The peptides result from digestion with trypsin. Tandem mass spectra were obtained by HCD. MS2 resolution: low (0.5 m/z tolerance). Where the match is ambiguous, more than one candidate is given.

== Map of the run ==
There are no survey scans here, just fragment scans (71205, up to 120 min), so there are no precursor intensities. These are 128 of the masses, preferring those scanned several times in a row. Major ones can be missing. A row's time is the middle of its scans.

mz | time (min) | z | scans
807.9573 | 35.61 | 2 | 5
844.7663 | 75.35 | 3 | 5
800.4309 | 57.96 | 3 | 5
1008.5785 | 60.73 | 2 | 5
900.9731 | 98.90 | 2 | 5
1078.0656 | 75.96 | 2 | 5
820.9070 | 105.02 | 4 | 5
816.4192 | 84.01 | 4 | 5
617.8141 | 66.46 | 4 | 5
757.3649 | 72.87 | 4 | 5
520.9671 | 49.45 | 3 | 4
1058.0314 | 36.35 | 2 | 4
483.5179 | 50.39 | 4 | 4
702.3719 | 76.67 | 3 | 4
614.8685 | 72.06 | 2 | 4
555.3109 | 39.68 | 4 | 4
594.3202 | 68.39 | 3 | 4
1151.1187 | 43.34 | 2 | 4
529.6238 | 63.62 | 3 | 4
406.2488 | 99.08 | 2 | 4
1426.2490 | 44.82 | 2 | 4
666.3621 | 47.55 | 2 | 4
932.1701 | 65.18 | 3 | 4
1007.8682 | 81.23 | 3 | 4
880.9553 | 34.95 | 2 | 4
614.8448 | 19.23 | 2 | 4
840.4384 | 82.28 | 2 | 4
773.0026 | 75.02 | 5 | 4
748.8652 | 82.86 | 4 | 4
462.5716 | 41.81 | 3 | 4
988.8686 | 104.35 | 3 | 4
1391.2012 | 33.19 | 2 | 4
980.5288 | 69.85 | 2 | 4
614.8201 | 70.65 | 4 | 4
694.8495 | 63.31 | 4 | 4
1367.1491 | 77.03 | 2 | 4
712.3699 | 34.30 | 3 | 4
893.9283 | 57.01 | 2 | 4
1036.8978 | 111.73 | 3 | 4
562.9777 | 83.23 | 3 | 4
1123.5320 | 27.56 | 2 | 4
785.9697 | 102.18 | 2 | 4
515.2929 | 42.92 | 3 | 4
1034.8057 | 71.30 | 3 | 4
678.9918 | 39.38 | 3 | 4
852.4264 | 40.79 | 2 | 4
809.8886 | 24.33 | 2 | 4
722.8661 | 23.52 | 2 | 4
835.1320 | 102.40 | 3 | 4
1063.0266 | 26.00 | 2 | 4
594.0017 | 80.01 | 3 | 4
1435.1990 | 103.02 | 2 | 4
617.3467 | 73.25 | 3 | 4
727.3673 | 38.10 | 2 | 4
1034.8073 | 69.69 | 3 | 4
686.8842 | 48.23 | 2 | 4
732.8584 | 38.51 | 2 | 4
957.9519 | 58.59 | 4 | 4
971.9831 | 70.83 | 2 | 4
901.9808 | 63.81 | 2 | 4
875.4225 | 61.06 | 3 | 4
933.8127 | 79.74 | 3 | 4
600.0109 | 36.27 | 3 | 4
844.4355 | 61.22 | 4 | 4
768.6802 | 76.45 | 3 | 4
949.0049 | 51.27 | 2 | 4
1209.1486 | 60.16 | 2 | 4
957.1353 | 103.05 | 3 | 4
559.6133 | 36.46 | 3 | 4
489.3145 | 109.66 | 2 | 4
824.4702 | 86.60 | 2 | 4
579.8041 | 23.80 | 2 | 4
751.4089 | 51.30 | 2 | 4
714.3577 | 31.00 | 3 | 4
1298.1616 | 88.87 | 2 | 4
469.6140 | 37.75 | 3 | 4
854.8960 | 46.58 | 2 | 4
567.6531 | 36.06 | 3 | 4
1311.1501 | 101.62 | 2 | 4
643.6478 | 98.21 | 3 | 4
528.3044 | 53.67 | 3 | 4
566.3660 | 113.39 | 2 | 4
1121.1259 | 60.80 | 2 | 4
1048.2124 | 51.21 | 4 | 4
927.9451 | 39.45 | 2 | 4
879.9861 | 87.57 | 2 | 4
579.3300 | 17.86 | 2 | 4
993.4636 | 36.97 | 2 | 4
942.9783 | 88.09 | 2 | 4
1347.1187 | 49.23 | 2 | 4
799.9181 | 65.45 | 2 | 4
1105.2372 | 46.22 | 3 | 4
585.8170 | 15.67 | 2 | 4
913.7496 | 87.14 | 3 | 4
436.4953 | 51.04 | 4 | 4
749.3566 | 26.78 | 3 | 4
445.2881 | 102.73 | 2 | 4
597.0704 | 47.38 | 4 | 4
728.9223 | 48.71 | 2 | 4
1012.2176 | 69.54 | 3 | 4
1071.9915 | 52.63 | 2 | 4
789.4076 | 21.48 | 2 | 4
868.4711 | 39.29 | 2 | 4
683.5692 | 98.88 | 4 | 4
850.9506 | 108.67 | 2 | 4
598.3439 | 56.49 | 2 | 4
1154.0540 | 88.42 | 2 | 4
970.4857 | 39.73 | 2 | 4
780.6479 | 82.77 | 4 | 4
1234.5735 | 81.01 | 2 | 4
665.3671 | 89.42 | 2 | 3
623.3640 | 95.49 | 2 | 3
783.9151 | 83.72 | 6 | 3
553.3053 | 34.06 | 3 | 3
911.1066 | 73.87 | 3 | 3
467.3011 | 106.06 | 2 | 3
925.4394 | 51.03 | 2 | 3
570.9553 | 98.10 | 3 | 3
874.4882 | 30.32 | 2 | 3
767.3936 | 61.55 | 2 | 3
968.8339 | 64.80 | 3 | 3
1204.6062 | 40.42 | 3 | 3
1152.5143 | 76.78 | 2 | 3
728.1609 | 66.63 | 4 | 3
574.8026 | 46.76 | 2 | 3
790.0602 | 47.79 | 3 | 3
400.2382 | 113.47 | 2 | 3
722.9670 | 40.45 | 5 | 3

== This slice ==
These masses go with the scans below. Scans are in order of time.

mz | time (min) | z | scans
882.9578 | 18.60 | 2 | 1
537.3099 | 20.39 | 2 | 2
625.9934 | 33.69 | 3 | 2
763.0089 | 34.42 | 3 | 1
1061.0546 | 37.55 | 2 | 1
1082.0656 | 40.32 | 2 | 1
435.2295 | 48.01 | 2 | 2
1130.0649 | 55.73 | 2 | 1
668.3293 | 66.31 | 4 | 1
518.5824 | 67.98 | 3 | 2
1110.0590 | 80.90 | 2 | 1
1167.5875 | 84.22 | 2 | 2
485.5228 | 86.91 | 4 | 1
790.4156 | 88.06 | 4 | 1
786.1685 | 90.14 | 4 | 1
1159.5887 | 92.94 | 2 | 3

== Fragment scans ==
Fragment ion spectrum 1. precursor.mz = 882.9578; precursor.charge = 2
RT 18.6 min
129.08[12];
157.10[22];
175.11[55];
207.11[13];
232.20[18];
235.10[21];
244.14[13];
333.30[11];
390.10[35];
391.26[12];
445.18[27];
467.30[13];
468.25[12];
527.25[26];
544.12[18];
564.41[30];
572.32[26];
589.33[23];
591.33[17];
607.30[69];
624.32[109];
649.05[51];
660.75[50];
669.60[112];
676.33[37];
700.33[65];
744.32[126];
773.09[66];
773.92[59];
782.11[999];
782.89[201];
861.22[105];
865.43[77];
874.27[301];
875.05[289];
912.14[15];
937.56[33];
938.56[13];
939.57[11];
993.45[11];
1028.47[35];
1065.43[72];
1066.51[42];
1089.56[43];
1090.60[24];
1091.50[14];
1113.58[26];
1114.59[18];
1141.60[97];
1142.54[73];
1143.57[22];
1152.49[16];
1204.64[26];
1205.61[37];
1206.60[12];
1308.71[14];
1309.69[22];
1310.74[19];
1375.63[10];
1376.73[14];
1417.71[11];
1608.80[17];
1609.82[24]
ID: SDQNVRGATVLPHGTGR
Assignment confidence: confident
Not ruled out: none found
Ions assigned: 157.10 [y1-H2O] | 232.20 [y2] | 390.10 [y4] | 391.26 [y4 13C] | 445.18 [b4] | 607.30 [y6-NH3] | 624.32 [y6] | 700.33 [b6] | 773.09 [y15-H2O 2+] | 782.11 [y15 2+] | 874.27 [precursor-H2O 2+] | 937.56 [y9] | 938.56 [y9 13C] | 1028.47 [b10] | 1065.43 [y11] | 1066.51 [y11 13C] | 1113.58 [a11] | 1141.60 [b11] | 1142.54 [b11 13C] | 1204.64 [y12-NH3]

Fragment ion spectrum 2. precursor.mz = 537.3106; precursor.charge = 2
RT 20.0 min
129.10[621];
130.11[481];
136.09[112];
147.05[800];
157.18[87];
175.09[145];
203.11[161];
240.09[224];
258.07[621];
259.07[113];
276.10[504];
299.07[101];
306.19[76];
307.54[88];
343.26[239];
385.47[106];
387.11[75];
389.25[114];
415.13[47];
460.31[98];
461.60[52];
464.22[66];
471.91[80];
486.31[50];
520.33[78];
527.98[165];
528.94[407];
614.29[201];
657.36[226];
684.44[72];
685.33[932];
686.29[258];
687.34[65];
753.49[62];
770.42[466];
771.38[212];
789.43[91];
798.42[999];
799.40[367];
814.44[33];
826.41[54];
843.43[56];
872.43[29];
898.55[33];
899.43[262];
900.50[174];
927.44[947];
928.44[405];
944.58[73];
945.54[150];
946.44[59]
ID: MVRVQAIEK
Assignment confidence: confident
Not ruled out: none found
Ions assigned: 129.10 [y1-H2O] | 147.05 [y1] | 203.11 [a2] | 258.07 [y2-H2O] | 276.10 [y2] | 343.26 [b6 2+] | 387.11 [b3] | 389.25 [y3] | 460.31 [y4] | 464.22 [b8 2+] | 471.91 [y8 2+] | 486.31 [b4] | 614.29 [b5] | 657.36 [a6] | 685.33 [b6] | 686.29 [b6 13C] | 798.42 [b7] | 799.40 [b7 13C] | 826.41 [y7-NH3] | 843.43 [y7] | 899.43 [a8] | 927.44 [b8] | 928.44 [b8 13C]

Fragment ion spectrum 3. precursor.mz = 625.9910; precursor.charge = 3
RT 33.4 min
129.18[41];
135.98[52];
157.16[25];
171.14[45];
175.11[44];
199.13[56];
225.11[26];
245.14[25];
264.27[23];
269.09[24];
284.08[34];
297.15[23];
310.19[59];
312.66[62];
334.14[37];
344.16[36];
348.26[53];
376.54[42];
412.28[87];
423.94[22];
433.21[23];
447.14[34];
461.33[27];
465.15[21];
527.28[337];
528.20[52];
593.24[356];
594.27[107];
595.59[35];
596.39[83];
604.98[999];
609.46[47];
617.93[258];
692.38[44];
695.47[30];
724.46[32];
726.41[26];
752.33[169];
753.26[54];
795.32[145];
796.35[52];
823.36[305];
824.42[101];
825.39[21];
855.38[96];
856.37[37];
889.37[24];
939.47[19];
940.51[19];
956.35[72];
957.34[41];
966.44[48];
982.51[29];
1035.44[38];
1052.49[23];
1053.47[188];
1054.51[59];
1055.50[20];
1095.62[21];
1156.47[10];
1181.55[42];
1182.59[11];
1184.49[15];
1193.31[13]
ID: unknown

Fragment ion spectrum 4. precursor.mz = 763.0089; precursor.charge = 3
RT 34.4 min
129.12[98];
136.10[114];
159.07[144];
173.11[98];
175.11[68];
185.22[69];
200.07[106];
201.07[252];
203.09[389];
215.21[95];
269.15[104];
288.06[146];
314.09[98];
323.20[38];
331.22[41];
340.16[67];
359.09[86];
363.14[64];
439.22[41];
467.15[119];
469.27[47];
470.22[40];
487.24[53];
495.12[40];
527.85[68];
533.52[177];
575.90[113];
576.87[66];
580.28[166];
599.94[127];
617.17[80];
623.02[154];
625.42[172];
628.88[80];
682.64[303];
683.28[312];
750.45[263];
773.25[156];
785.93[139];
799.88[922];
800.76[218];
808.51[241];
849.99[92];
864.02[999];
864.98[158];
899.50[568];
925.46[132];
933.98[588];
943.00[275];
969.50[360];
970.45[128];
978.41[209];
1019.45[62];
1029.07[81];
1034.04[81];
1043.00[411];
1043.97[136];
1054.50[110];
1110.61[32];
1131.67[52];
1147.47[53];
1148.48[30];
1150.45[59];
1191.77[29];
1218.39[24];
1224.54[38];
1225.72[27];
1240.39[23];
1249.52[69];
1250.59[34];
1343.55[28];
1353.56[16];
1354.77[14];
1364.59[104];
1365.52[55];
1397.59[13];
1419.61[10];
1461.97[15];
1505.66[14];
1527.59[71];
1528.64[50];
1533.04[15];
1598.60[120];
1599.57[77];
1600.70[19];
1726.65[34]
ID: AEEHISSSHGDVDYAQASAELA
Assignment confidence: confident
Not ruled out: none found
Ions assigned: 136.10 [imm Y] | 173.11 [a2] | 185.22 [y2-H2O] | 201.07 [b2] | 203.09 [y2] | 314.09 [y3-H2O] | 439.22 [a4] | 467.15 [b4] | 575.90 [b11 2+] | 580.28 [b5] | 599.94 [b17 3+] | 625.42 [b12 2+] | 683.28 [b13 2+] | 799.88 [b15 2+] | 864.02 [b16 2+] | 899.50 [b17 2+] | 933.98 [b18-H2O 2+] | 943.00 [b18 2+] | 969.50 [b19-H2O 2+] | 978.41 [b9 or b19 2+] | 1034.04 [b20-H2O 2+] | 1043.00 [b20 2+] | 1150.45 [b11] | 1249.52 [b12] | 1250.59 [b12 13C] | 1364.59 [b13] | 1365.52 [b13 13C] | 1527.59 [b14] | 1528.64 [b14 13C] | 1598.60 [b15] | 1599.57 [b15 13C] | 1726.65 [b16]

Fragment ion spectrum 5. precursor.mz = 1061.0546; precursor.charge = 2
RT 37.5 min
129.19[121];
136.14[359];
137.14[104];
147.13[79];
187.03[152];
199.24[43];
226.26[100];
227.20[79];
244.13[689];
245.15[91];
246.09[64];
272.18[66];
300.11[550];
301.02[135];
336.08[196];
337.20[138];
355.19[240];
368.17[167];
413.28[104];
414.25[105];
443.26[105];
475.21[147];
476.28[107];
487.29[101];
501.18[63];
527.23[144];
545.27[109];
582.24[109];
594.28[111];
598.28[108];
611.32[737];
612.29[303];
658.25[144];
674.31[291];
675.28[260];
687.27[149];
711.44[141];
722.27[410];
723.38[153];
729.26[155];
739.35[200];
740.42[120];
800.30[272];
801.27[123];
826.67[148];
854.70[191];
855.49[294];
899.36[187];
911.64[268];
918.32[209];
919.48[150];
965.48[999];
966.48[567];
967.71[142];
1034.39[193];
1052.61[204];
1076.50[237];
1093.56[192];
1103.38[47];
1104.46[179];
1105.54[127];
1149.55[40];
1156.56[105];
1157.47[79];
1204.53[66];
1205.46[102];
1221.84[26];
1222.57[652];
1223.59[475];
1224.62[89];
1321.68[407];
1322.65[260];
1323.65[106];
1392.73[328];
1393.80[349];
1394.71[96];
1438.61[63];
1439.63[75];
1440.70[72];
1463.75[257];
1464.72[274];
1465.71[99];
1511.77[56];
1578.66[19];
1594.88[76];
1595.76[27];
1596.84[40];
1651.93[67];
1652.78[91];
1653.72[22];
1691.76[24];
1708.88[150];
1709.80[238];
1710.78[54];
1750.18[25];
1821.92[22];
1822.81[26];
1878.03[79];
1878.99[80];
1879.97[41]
ID: GEILGGMAAVEQPEKPAAQPK
Assignment confidence: confident
Not ruled out: none found
Ions assigned: 147.13 [y1] | 187.03 [b2] | 244.13 [y2] | 272.18 [a3] | 300.11 [b3] | 355.19 [y3-NH3] | 413.28 [b4] | 443.26 [y4] | 527.23 [b6] | 594.28 [y6-NH3] | 611.32 [y6] | 612.29 [y6 13C] | 658.25 [b7] | 711.44 [b8-H2O] | 729.26 [b8] | 739.35 [y7] | 740.42 [y7 13C] | 800.30 [b9] | 801.27 [b9 13C] | 826.67 [y16 2+] | 899.36 [b10] | 911.64 [y18 2+] | 965.48 [y9] | 966.48 [y9 13C] | 1076.50 [y10-NH3] | 1093.56 [y10] | 1156.56 [b12] | 1157.47 [b12 13C] | 1204.53 [y11-H2O] | 1222.57 [y11] | 1223.59 [y11 13C] | 1321.68 [y12] | 1322.65 [y12 13C] | 1392.73 [y13] | 1393.80 [y13 13C] | 1463.75 [y14] | 1464.72 [y14 13C] | 1594.88 [y15] | 1595.76 [y15 13C] | 1651.93 [y16] | 1691.76 [y17-NH3] | 1708.88 [y17] | 1821.92 [y18] | 1822.81 [y18 13C] | 1878.03 [b19] | 1878.99 [b19 13C]

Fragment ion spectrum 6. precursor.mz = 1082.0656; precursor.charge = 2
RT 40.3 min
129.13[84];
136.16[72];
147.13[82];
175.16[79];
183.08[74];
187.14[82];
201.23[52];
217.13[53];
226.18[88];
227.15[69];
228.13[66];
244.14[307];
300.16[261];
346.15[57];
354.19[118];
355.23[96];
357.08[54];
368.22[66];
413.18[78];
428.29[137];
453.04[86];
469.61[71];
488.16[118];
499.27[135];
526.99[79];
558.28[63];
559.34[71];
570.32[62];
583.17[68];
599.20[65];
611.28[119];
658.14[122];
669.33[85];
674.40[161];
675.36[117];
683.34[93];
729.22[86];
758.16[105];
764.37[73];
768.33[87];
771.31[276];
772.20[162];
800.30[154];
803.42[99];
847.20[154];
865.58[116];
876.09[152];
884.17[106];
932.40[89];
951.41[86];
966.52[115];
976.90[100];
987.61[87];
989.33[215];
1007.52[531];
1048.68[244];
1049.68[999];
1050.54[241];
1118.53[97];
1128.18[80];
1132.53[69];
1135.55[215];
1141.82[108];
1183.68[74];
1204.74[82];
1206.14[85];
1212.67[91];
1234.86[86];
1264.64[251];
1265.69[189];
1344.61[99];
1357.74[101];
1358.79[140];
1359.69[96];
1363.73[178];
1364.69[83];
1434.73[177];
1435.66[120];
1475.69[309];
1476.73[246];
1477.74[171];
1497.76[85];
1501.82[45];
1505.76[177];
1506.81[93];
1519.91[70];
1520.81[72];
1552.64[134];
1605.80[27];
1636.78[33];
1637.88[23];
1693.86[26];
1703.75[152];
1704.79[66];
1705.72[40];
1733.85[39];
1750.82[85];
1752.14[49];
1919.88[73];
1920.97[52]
Compared with scan 5, this peptide measures about 42.02 Da heavier. Recurring here: that scan's b2, b3, b4, b8, b9, y1, y2 and y6. Shifted by that mass: that scan's b19 to 1919.88, y9 to 1007.52, y10 to 1135.55, y11 to 1264.64, y12 to 1363.73.
ID: GEILGGMAAVEQPEK[Acetyl]PAAQPK
Assignment confidence: fairly confident
Not ruled out: none found
Ions assigned: 129.13 [y1-H2O] | 147.13 [y1] | 187.14 [b2] | 226.18 [y2-H2O] | 244.14 [y2] | 300.16 [b3] | 354.19 [y3-H2O] | 413.18 [b4] | 499.27 [a6] | 559.34 [y10-H2O 2+] | 611.28 [y6] | 729.22 [b8] | 764.37 [y7-NH3] | 800.30 [b9] | 876.09 [y17 2+] | 932.40 [y18 2+] | 1007.52 [y9] | 1118.53 [y10-NH3] | 1135.55 [y10] | 1264.64 [y11] | 1265.69 [y11 13C] | 1363.73 [y12] | 1364.69 [y12 13C] | 1434.73 [y13] | 1435.66 [y13 13C] | 1505.76 [y14] | 1506.81 [y14 13C] | 1552.64 [b15] | 1636.78 [y15] | 1637.88 [y15 13C] | 1693.86 [y16] | 1703.75 [b17-NH3] | 1704.79 [b17-NH3 13C] | 1733.85 [y17-NH3] | 1750.82 [y17] | 1919.88 [b19] | 1920.97 [b19 13C]

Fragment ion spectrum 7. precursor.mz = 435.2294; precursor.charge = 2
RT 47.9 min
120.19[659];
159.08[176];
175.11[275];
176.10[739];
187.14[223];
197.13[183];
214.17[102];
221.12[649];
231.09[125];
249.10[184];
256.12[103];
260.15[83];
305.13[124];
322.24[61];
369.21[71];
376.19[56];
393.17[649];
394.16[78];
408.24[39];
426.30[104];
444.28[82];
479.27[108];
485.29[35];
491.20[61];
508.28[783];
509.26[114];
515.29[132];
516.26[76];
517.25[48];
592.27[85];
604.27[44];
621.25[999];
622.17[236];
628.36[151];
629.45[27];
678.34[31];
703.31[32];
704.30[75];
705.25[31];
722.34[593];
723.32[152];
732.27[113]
ID: FTIDAFR
Assignment confidence: confident
Not ruled out: none found
Ions assigned: 175.11 [y1] | 221.12 [a2] | 231.09 [b2-H2O] | 249.10 [b2] | 305.13 [y2-NH3] | 322.24 [y2] | 376.19 [y3-NH3] | 393.17 [y3] | 394.16 [y3 13C] | 426.30 [precursor-H2O 2+] | 491.20 [y4-NH3] | 508.28 [y4] | 509.26 [y4 13C] | 604.27 [y5-NH3] | 621.25 [y5] | 622.17 [y5 13C] | 704.30 [y6-H2O] | 722.34 [y6] | 723.32 [y6 13C]

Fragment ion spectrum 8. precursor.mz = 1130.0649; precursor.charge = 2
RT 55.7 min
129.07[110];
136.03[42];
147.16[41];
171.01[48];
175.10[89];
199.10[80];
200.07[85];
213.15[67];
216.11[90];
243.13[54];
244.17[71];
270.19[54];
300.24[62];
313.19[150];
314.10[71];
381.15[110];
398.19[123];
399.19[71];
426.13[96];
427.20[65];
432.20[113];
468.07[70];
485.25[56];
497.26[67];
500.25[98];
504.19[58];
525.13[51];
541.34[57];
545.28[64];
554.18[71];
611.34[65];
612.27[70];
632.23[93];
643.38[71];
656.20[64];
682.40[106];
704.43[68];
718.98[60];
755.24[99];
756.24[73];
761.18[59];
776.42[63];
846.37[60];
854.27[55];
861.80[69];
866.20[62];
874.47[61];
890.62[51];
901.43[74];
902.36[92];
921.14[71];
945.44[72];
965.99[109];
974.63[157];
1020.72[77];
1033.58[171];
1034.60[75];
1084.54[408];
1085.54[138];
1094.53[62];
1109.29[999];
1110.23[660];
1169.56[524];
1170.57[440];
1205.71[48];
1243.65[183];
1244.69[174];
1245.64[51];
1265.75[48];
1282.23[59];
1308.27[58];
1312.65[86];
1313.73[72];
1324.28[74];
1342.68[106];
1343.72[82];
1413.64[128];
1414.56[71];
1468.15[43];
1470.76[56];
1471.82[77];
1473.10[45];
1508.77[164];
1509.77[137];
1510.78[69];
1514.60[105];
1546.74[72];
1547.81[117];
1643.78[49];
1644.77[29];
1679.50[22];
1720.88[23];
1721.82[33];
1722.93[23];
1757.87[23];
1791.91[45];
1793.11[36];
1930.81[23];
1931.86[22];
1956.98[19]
ID: NTISSLETTDLPAAYHIEQR
Assignment confidence: confident
Not ruled out: none found
Ions assigned: 136.03 [imm Y] | 175.10 [y1] | 199.10 [b2-NH3] | 216.11 [b2] | 398.19 [b4-H2O] | 432.20 [y3] | 485.25 [b5-H2O] | 545.28 [y4] | 682.40 [y5] | 846.37 [b8] | 965.99 [y17 2+] | 1084.54 [y9] | 1085.54 [y9 13C] | 1312.65 [y11] | 1313.73 [y11 13C] | 1413.64 [y12] | 1514.60 [y13] | 1643.78 [y14] | 1644.77 [y14 13C] | 1930.81 [y17] | 1931.86 [y17 13C] | 1956.98 [b18]

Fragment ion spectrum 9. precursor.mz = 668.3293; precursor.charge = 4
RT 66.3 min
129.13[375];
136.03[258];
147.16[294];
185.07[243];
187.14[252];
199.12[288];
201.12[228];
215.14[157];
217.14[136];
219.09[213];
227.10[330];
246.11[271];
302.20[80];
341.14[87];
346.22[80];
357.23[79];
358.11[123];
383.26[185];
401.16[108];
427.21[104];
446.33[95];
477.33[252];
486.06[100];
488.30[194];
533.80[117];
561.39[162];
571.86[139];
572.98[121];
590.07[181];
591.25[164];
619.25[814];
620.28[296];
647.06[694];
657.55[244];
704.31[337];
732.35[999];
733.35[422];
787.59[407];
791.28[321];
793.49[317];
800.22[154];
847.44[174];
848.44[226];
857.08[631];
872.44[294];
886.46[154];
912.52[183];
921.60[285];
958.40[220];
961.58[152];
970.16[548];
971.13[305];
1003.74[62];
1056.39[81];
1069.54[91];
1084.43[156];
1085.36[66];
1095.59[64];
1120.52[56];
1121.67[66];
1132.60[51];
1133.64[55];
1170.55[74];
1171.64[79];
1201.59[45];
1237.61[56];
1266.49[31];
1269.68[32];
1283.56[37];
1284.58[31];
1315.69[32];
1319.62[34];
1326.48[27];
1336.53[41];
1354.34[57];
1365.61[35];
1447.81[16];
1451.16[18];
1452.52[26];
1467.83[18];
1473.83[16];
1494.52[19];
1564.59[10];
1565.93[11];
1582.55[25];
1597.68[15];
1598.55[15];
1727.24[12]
ID: DRIYALPEMSEEDGYKVADLEVK
Assignment confidence: confident
Not ruled out: none found
Ions assigned: 129.13 [y1-H2O] | 136.03 [imm Y] | 147.16 [y1] | 246.11 [y2] | 302.20 [y5 2+] | 358.11 [y3-NH3] | 488.30 [y4] | 561.39 [y10 2+] | 571.86 [y15 3+] | 619.25 [b5 or y11 2+] | 647.06 [y17 3+] | 732.35 [b6] | 733.35 [b6 13C] | 791.28 [y14 2+] | 857.08 [y15 2+] | 912.52 [y16-H2O 2+] | 921.60 [y16 2+] | 958.40 [b8] | 970.16 [y17 2+] | 1121.67 [y10] | 1365.61 [y12]

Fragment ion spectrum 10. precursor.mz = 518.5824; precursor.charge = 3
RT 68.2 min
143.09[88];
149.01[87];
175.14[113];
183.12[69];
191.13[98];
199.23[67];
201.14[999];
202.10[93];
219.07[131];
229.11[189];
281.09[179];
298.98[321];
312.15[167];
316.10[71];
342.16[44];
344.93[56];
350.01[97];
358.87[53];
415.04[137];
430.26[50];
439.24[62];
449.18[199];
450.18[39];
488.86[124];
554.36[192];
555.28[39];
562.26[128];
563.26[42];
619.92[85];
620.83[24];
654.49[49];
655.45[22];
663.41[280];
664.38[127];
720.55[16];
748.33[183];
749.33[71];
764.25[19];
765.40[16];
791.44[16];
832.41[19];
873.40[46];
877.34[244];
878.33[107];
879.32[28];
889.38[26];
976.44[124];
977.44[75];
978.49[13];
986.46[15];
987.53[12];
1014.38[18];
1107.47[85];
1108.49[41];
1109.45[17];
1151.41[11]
ID: DLSMMVEWLHHR
Assignment confidence: confident
Not ruled out: none found
Ions assigned: 175.14 [y1] | 201.14 [a2] | 229.11 [b2] | 312.15 [y2] | 316.10 [b3] | 439.24 [y6 2+] | 449.18 [y3] | 450.18 [y3 13C] | 488.86 [y7 2+] | 554.36 [y8 2+] | 562.26 [y4] | 563.26 [y4 13C] | 619.92 [y9 2+] | 654.49 [y10-H2O 2+] | 663.41 [y10 2+] | 748.33 [y5] | 749.33 [y5 13C] | 877.34 [y6] | 878.33 [y6 13C] | 976.44 [y7] | 977.44 [y7 13C] | 1107.47 [y8] | 1108.49 [y8 13C]

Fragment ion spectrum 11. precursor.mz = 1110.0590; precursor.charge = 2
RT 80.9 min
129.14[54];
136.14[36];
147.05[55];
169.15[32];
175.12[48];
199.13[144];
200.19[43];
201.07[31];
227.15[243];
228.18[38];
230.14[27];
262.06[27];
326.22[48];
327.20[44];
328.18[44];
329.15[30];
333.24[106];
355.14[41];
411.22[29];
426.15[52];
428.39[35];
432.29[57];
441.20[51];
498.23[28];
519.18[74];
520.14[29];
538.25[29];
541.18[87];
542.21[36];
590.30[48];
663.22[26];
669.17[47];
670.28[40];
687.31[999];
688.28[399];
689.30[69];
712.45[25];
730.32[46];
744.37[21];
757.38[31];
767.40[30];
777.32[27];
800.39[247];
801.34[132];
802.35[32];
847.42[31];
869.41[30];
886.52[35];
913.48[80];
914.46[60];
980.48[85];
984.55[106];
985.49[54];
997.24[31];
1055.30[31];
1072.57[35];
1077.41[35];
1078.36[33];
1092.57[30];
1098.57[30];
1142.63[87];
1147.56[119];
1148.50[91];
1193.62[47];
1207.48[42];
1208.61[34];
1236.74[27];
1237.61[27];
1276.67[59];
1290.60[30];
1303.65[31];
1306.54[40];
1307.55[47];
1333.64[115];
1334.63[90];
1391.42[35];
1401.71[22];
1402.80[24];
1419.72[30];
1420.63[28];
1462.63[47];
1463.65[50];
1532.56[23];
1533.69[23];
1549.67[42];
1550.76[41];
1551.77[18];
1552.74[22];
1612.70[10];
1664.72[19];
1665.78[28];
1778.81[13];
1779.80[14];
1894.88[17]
ID: LLVDNN[Deamidated]SEGEYAIIPASVADK
Assignment confidence: leaning
Not ruled out: LLVDN[Deamidated]NSEGEYAIIPASVADK (doubtful)
Ions assigned (top candidate): 129.14 [y1-H2O] | 136.14 [imm Y] | 147.05 [y1] | 199.13 [a2] | 227.15 [b2] | 262.06 [y2] | 326.22 [b3] | 333.24 [y3] | 432.29 [y4] | 441.20 [b4] | 519.18 [y5] | 520.14 [y5 13C] | 538.25 [b5-NH3] | 590.30 [y6] | 687.31 [y7] | 688.28 [y7 13C] | 757.38 [b7] | 800.39 [y8] | 801.34 [y8 13C] | 869.41 [b8-NH3] | 913.48 [y9] | 984.55 [y10] | 985.49 [y10 13C] | 1072.57 [b10] | 1147.56 [y11] | 1148.50 [y11 13C] | 1207.48 [a11] | 1276.67 [y12] | 1306.54 [b12] | 1333.64 [y13] | 1334.63 [y13 13C] | 1401.71 [b13-H2O] | 1402.80 [b13-H2O 13C] | 1419.72 [b13] | 1420.63 [b13 13C] | 1462.63 [y14] | 1463.65 [y14 13C] | 1549.67 [y15] | 1550.76 [y15 13C] | 1612.70 [b15-NH3] | 1664.72 [y16] | 1778.81 [y17] | 1779.80 [y17 13C]

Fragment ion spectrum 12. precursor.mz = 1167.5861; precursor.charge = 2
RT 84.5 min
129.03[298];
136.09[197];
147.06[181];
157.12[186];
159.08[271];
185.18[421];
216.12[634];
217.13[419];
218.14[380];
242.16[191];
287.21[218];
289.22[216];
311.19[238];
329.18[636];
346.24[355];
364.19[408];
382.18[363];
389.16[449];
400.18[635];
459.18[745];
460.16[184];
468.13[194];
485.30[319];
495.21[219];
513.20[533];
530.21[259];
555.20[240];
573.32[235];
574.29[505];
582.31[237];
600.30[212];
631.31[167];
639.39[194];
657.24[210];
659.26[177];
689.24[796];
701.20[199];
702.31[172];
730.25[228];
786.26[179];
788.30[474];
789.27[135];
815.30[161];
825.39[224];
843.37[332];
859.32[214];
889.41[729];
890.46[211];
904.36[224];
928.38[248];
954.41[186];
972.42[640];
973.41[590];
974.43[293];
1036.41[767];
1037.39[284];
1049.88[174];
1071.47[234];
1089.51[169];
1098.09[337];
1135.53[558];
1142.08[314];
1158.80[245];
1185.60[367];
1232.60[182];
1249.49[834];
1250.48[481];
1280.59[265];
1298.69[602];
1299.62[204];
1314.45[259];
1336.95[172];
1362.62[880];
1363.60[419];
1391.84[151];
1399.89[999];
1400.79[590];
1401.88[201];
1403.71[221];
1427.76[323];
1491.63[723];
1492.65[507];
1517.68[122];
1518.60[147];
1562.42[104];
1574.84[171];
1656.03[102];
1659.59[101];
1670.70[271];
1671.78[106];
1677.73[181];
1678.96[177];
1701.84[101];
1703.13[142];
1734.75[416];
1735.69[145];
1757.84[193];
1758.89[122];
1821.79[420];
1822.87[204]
ID: LASQLSGWELNVM[Oxidation]TVDDLQAK
Assignment confidence: confident
Not ruled out: none found
Ions assigned: 129.03 [y1-H2O] | 147.06 [y1] | 157.12 [a2] | 159.08 [imm W] | 185.18 [b2] | 346.24 [y3] | 382.18 [b4-H2O] | 400.18 [b4] | 459.18 [y4] | 460.16 [y4 13C] | 495.21 [b5-H2O] | 513.20 [b5] | 574.29 [y5] | 582.31 [b6-H2O] | 600.30 [b6] | 639.39 [b7-H2O] | 657.24 [b7] | 689.24 [y6] | 788.30 [y7] | 789.27 [y7 13C] | 815.30 [a8] | 825.39 [b8-H2O] | 843.37 [b8] | 889.41 [y8] | 890.46 [y8 13C] | 954.41 [b9-H2O] | 972.42 [b9] | 1036.41 [y9] | 1037.39 [y9 13C] | 1135.53 [y10] | 1158.80 [precursor-H2O 2+] | 1249.49 [y11] | 1250.48 [y11 13C] | 1280.59 [b12-H2O] | 1298.69 [b12] | 1299.62 [b12 13C] | 1362.62 [y12] | 1363.60 [y12 13C] | 1491.63 [y13] | 1492.65 [y13 13C] | 1677.73 [y14] | 1734.75 [y15] | 1735.69 [y15 13C] | 1821.79 [y16] | 1822.87 [y16 13C]

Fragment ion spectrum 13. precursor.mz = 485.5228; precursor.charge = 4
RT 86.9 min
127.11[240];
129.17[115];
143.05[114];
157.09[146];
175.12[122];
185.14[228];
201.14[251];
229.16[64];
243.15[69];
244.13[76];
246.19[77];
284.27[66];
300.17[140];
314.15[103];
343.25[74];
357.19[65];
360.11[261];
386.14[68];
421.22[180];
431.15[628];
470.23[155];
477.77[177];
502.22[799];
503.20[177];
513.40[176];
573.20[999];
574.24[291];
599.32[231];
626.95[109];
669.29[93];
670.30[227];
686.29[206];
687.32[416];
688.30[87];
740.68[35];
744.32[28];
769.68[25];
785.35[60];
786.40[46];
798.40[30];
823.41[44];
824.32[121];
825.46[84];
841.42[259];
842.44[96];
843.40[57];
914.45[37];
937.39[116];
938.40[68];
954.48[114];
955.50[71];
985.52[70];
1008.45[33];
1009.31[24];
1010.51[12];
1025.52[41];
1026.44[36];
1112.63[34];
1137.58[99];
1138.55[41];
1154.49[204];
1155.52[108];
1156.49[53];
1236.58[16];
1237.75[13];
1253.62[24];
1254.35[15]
ID: RAELEAK[Carbamyl]LAEVLAAANAR
Assignment confidence: fairly confident
Not ruled out: none found
Ions assigned: 157.09 [y1-H2O] | 175.12 [y1] | 229.16 [y2-NH3] | 246.19 [y2] | 300.17 [b5 2+] | 357.19 [b3] | 360.11 [y3] | 421.22 [b7 2+] | 431.15 [y4] | 470.23 [b4] | 477.77 [b8 2+] | 502.22 [y5] | 503.20 [y5 13C] | 513.40 [b9 2+] | 573.20 [y6] | 574.24 [y6 13C] | 599.32 [b5] | 669.29 [y7-NH3] | 670.30 [b6] | 686.29 [y7] | 785.35 [y8] | 823.41 [b7-H2O] | 824.32 [b7-NH3] | 841.42 [b7] | 842.44 [b7 13C] | 914.45 [y9] | 937.39 [b8-NH3] | 938.40 [b8-NH3 13C] | 954.48 [b8] | 955.50 [b8 13C] | 985.52 [y10] | 1008.45 [b9-NH3] | 1009.31 [b9-NH3 13C] | 1025.52 [b9] | 1137.58 [b10-NH3] | 1138.55 [b10-NH3 13C] | 1154.49 [b10] | 1155.52 [b10 13C] | 1236.58 [b11-NH3] | 1237.75 [b11-NH3 13C] | 1253.62 [b11]

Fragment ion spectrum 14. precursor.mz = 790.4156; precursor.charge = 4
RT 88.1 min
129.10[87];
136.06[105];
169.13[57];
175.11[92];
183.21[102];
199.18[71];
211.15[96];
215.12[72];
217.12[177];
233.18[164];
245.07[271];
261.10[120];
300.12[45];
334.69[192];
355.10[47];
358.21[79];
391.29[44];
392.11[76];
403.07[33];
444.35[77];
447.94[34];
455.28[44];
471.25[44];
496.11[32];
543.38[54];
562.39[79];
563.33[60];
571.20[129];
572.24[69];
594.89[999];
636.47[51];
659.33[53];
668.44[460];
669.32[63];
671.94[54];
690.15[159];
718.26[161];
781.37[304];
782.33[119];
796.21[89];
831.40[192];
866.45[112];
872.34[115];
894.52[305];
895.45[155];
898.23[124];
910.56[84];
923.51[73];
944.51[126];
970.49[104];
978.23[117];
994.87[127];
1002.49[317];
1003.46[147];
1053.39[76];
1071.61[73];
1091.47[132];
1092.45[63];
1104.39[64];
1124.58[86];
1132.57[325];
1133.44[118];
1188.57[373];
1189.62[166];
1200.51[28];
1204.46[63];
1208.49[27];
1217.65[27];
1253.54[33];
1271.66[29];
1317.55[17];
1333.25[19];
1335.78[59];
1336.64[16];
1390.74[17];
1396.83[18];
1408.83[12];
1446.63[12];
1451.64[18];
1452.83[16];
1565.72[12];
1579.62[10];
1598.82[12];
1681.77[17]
ID: RFPVAPLIPYPLITKEDIN[Deamidated]AIEM[Oxidation]EEDK
Assignment confidence: tentative
Not ruled out: RFPVAPLIPYPLITKEDINAIEM[Oxidation]EEDK at M+1 (doubtful)
Ions assigned (top candidate): 129.10 [a1 or y1-H2O] | 136.06 [imm Y] | 245.07 [y2-NH3] | 334.69 [b6 2+] | 447.94 [b8 2+] | 455.28 [y7 2+] | 543.38 [a5] | 571.20 [b5] | 668.44 [b6] | 669.32 [b6 13C] | 781.37 [b7] | 782.33 [b7 13C] | 796.21 [y6] | 831.40 [y21 3+ or b22 3+] | 866.45 [a8] | 894.52 [b8] | 895.45 [b8 13C] | 898.23 [y15 2+] | 1002.49 [y17 2+] | 1132.57 [y19 2+] | 1208.49 [y10] | 1681.77 [y14]

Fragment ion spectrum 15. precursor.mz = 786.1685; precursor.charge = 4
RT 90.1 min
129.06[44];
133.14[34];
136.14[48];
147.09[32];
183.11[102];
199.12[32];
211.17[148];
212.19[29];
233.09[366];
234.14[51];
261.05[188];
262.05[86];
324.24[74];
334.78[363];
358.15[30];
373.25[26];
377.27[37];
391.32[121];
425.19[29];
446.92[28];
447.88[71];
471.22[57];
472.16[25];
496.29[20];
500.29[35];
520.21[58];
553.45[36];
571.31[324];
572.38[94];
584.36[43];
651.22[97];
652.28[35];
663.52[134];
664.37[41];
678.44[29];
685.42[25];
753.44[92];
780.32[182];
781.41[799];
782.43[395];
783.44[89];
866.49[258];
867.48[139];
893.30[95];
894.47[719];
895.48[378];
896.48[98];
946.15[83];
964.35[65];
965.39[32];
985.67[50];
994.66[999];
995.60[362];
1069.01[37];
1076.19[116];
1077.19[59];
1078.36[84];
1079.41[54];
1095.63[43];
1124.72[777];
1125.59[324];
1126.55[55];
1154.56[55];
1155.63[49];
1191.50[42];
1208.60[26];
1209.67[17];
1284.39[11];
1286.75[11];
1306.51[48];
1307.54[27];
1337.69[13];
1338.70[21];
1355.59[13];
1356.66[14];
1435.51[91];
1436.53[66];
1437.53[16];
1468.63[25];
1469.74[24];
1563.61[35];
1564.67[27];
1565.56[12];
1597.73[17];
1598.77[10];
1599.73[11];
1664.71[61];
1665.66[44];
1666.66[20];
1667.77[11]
ID: RFPVAPLIPYPLITKEDINAIEMEEDK
Assignment confidence: confident
Not ruled out: none found
Ions assigned: 136.14 [imm Y] | 147.09 [y1] | 261.05 [y4 2+] | 334.78 [b6 2+] | 391.32 [b7 2+ or y3] | 447.88 [b8 2+] | 500.29 [b4] | 520.21 [y4] | 571.31 [b5] | 572.38 [b5 13C] | 651.22 [y5] | 652.28 [y5 13C] | 663.52 [y17 3+] | 753.44 [a7] | 780.32 [y6] | 781.41 [b7] | 866.49 [a8] | 893.30 [y7] | 894.47 [b8] | 895.48 [b8 13C] | 946.15 [y16 2+] | 964.35 [y8] | 965.39 [y8 13C] | 994.66 [y17 2+] | 1076.19 [y18 2+] | 1078.36 [y9] | 1079.41 [y9 13C] | 1124.72 [y19 2+] | 1154.56 [b10] | 1155.63 [b10 13C] | 1191.50 [y10] | 1306.51 [y11] | 1307.54 [y11 13C] | 1435.51 [y12] | 1436.53 [y12 13C] | 1563.61 [y13] | 1564.67 [y13 13C] | 1664.71 [y14] | 1665.66 [y14 13C]

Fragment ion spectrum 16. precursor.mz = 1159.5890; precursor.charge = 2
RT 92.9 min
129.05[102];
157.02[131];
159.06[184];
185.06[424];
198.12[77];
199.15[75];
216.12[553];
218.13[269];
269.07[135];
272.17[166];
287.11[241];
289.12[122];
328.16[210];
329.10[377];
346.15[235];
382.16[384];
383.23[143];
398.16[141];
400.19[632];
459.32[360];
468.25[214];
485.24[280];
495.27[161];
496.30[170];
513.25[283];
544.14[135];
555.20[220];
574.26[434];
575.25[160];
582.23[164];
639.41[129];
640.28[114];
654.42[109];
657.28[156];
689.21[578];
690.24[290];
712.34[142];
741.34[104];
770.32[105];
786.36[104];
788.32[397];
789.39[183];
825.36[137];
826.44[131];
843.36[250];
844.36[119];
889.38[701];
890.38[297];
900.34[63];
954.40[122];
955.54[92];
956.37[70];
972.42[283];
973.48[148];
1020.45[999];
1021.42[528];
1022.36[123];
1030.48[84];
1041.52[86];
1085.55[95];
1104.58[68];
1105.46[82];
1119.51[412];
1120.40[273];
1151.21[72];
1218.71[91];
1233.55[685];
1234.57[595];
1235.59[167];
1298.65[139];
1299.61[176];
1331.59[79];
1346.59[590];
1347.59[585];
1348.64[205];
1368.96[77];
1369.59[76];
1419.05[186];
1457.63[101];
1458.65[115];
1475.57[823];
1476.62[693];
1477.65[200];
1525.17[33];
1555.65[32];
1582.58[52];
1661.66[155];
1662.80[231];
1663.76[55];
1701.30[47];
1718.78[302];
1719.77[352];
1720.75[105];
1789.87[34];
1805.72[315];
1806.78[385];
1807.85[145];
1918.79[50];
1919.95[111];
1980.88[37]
Relative to scan 12, the neutral mass is about 15.99 Da lighter. The peaks in common include that scan's b9, b12, y3, y4, y5, y6, y7 and y8. Moved by the same mass: that scan's y9 to 1020.45, y10 to 1119.51, y11 to 1233.55, y12 to 1346.59, y13 to 1475.57.
ID: LASQLSGWELNVMTVDDLQAK
Assignment confidence: confident
Not ruled out: none found
Ions assigned: 129.05 [y1-H2O] | 157.02 [a2] | 159.06 [imm W] | 185.06 [b2] | 218.13 [y2] | 272.17 [b3] | 328.16 [y3-H2O] | 329.10 [y3-NH3] | 346.15 [y3] | 382.16 [b4-H2O] | 383.23 [b4-H2O 13C] | 400.19 [b4] | 459.32 [y4] | 485.24 [a5] | 495.27 [b5-H2O] | 496.30 [b5-NH3] | 513.25 [b5] | 574.26 [y5] | 575.25 [y5 13C] | 582.23 [b6-H2O] | 639.41 [b7-H2O] | 657.28 [b7] | 689.21 [y6] | 690.24 [y6 13C] | 770.32 [y7-H2O] | 788.32 [y7] | 789.39 [y7 13C] | 825.36 [b8-H2O] | 843.36 [b8] | 844.36 [b8 13C] | 889.38 [y8] | 890.38 [y8 13C] | 954.40 [b9-H2O] | 955.54 [b9-H2O 13C] | 972.42 [b9] | 973.48 [b9 13C] | 1020.45 [y9] | 1021.42 [y9 13C] | 1085.55 [b10] | 1119.51 [y10] | 1120.40 [y10 13C] | 1233.55 [y11] | 1234.57 [y11 13C] | 1298.65 [b12] | 1346.59 [y12] | 1347.59 [y12 13C] | 1457.63 [y13-H2O] | 1458.65 [y13-NH3] | 1475.57 [y13] | 1476.62 [y13 13C] | 1661.66 [y14] | 1718.78 [y15] | 1719.77 [y15 13C] | 1805.72 [y16] | 1806.78 [y16 13C] | 1918.79 [y17]

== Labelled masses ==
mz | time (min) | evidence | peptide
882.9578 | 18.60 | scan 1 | SDQNVRGATVLPHGTGR
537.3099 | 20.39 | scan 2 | MVRVQAIEK
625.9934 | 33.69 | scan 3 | unknown
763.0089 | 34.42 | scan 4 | AEEHISSSHGDVDYAQASAELA
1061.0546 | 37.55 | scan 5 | GEILGGMAAVEQPEKPAAQPK
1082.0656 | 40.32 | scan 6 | GEILGGMAAVEQPEK[Acetyl]PAAQPK
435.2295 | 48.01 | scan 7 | FTIDAFR
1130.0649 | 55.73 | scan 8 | NTISSLETTDLPAAYHIEQR
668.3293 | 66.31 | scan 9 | DRIYALPEMSEEDGYKVADLEVK
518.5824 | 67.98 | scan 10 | DLSMMVEWLHHR
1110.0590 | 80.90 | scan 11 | LLVDNN[Deamidated]SEGEYAIIPASVADK (site uncertain)
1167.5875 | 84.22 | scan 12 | LASQLSGWELNVM[Oxidation]TVDDLQAK
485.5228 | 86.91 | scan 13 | RAELEAK[Carbamyl]LAEVLAAANAR
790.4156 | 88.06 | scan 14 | RFPVAPLIPYPLITKEDIN[Deamidated]AIEM[Oxidation]EEDK (uncertain)
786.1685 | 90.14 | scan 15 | RFPVAPLIPYPLITKEDINAIEMEEDK
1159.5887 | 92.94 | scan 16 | LASQLSGWELNVMTVDDLQAK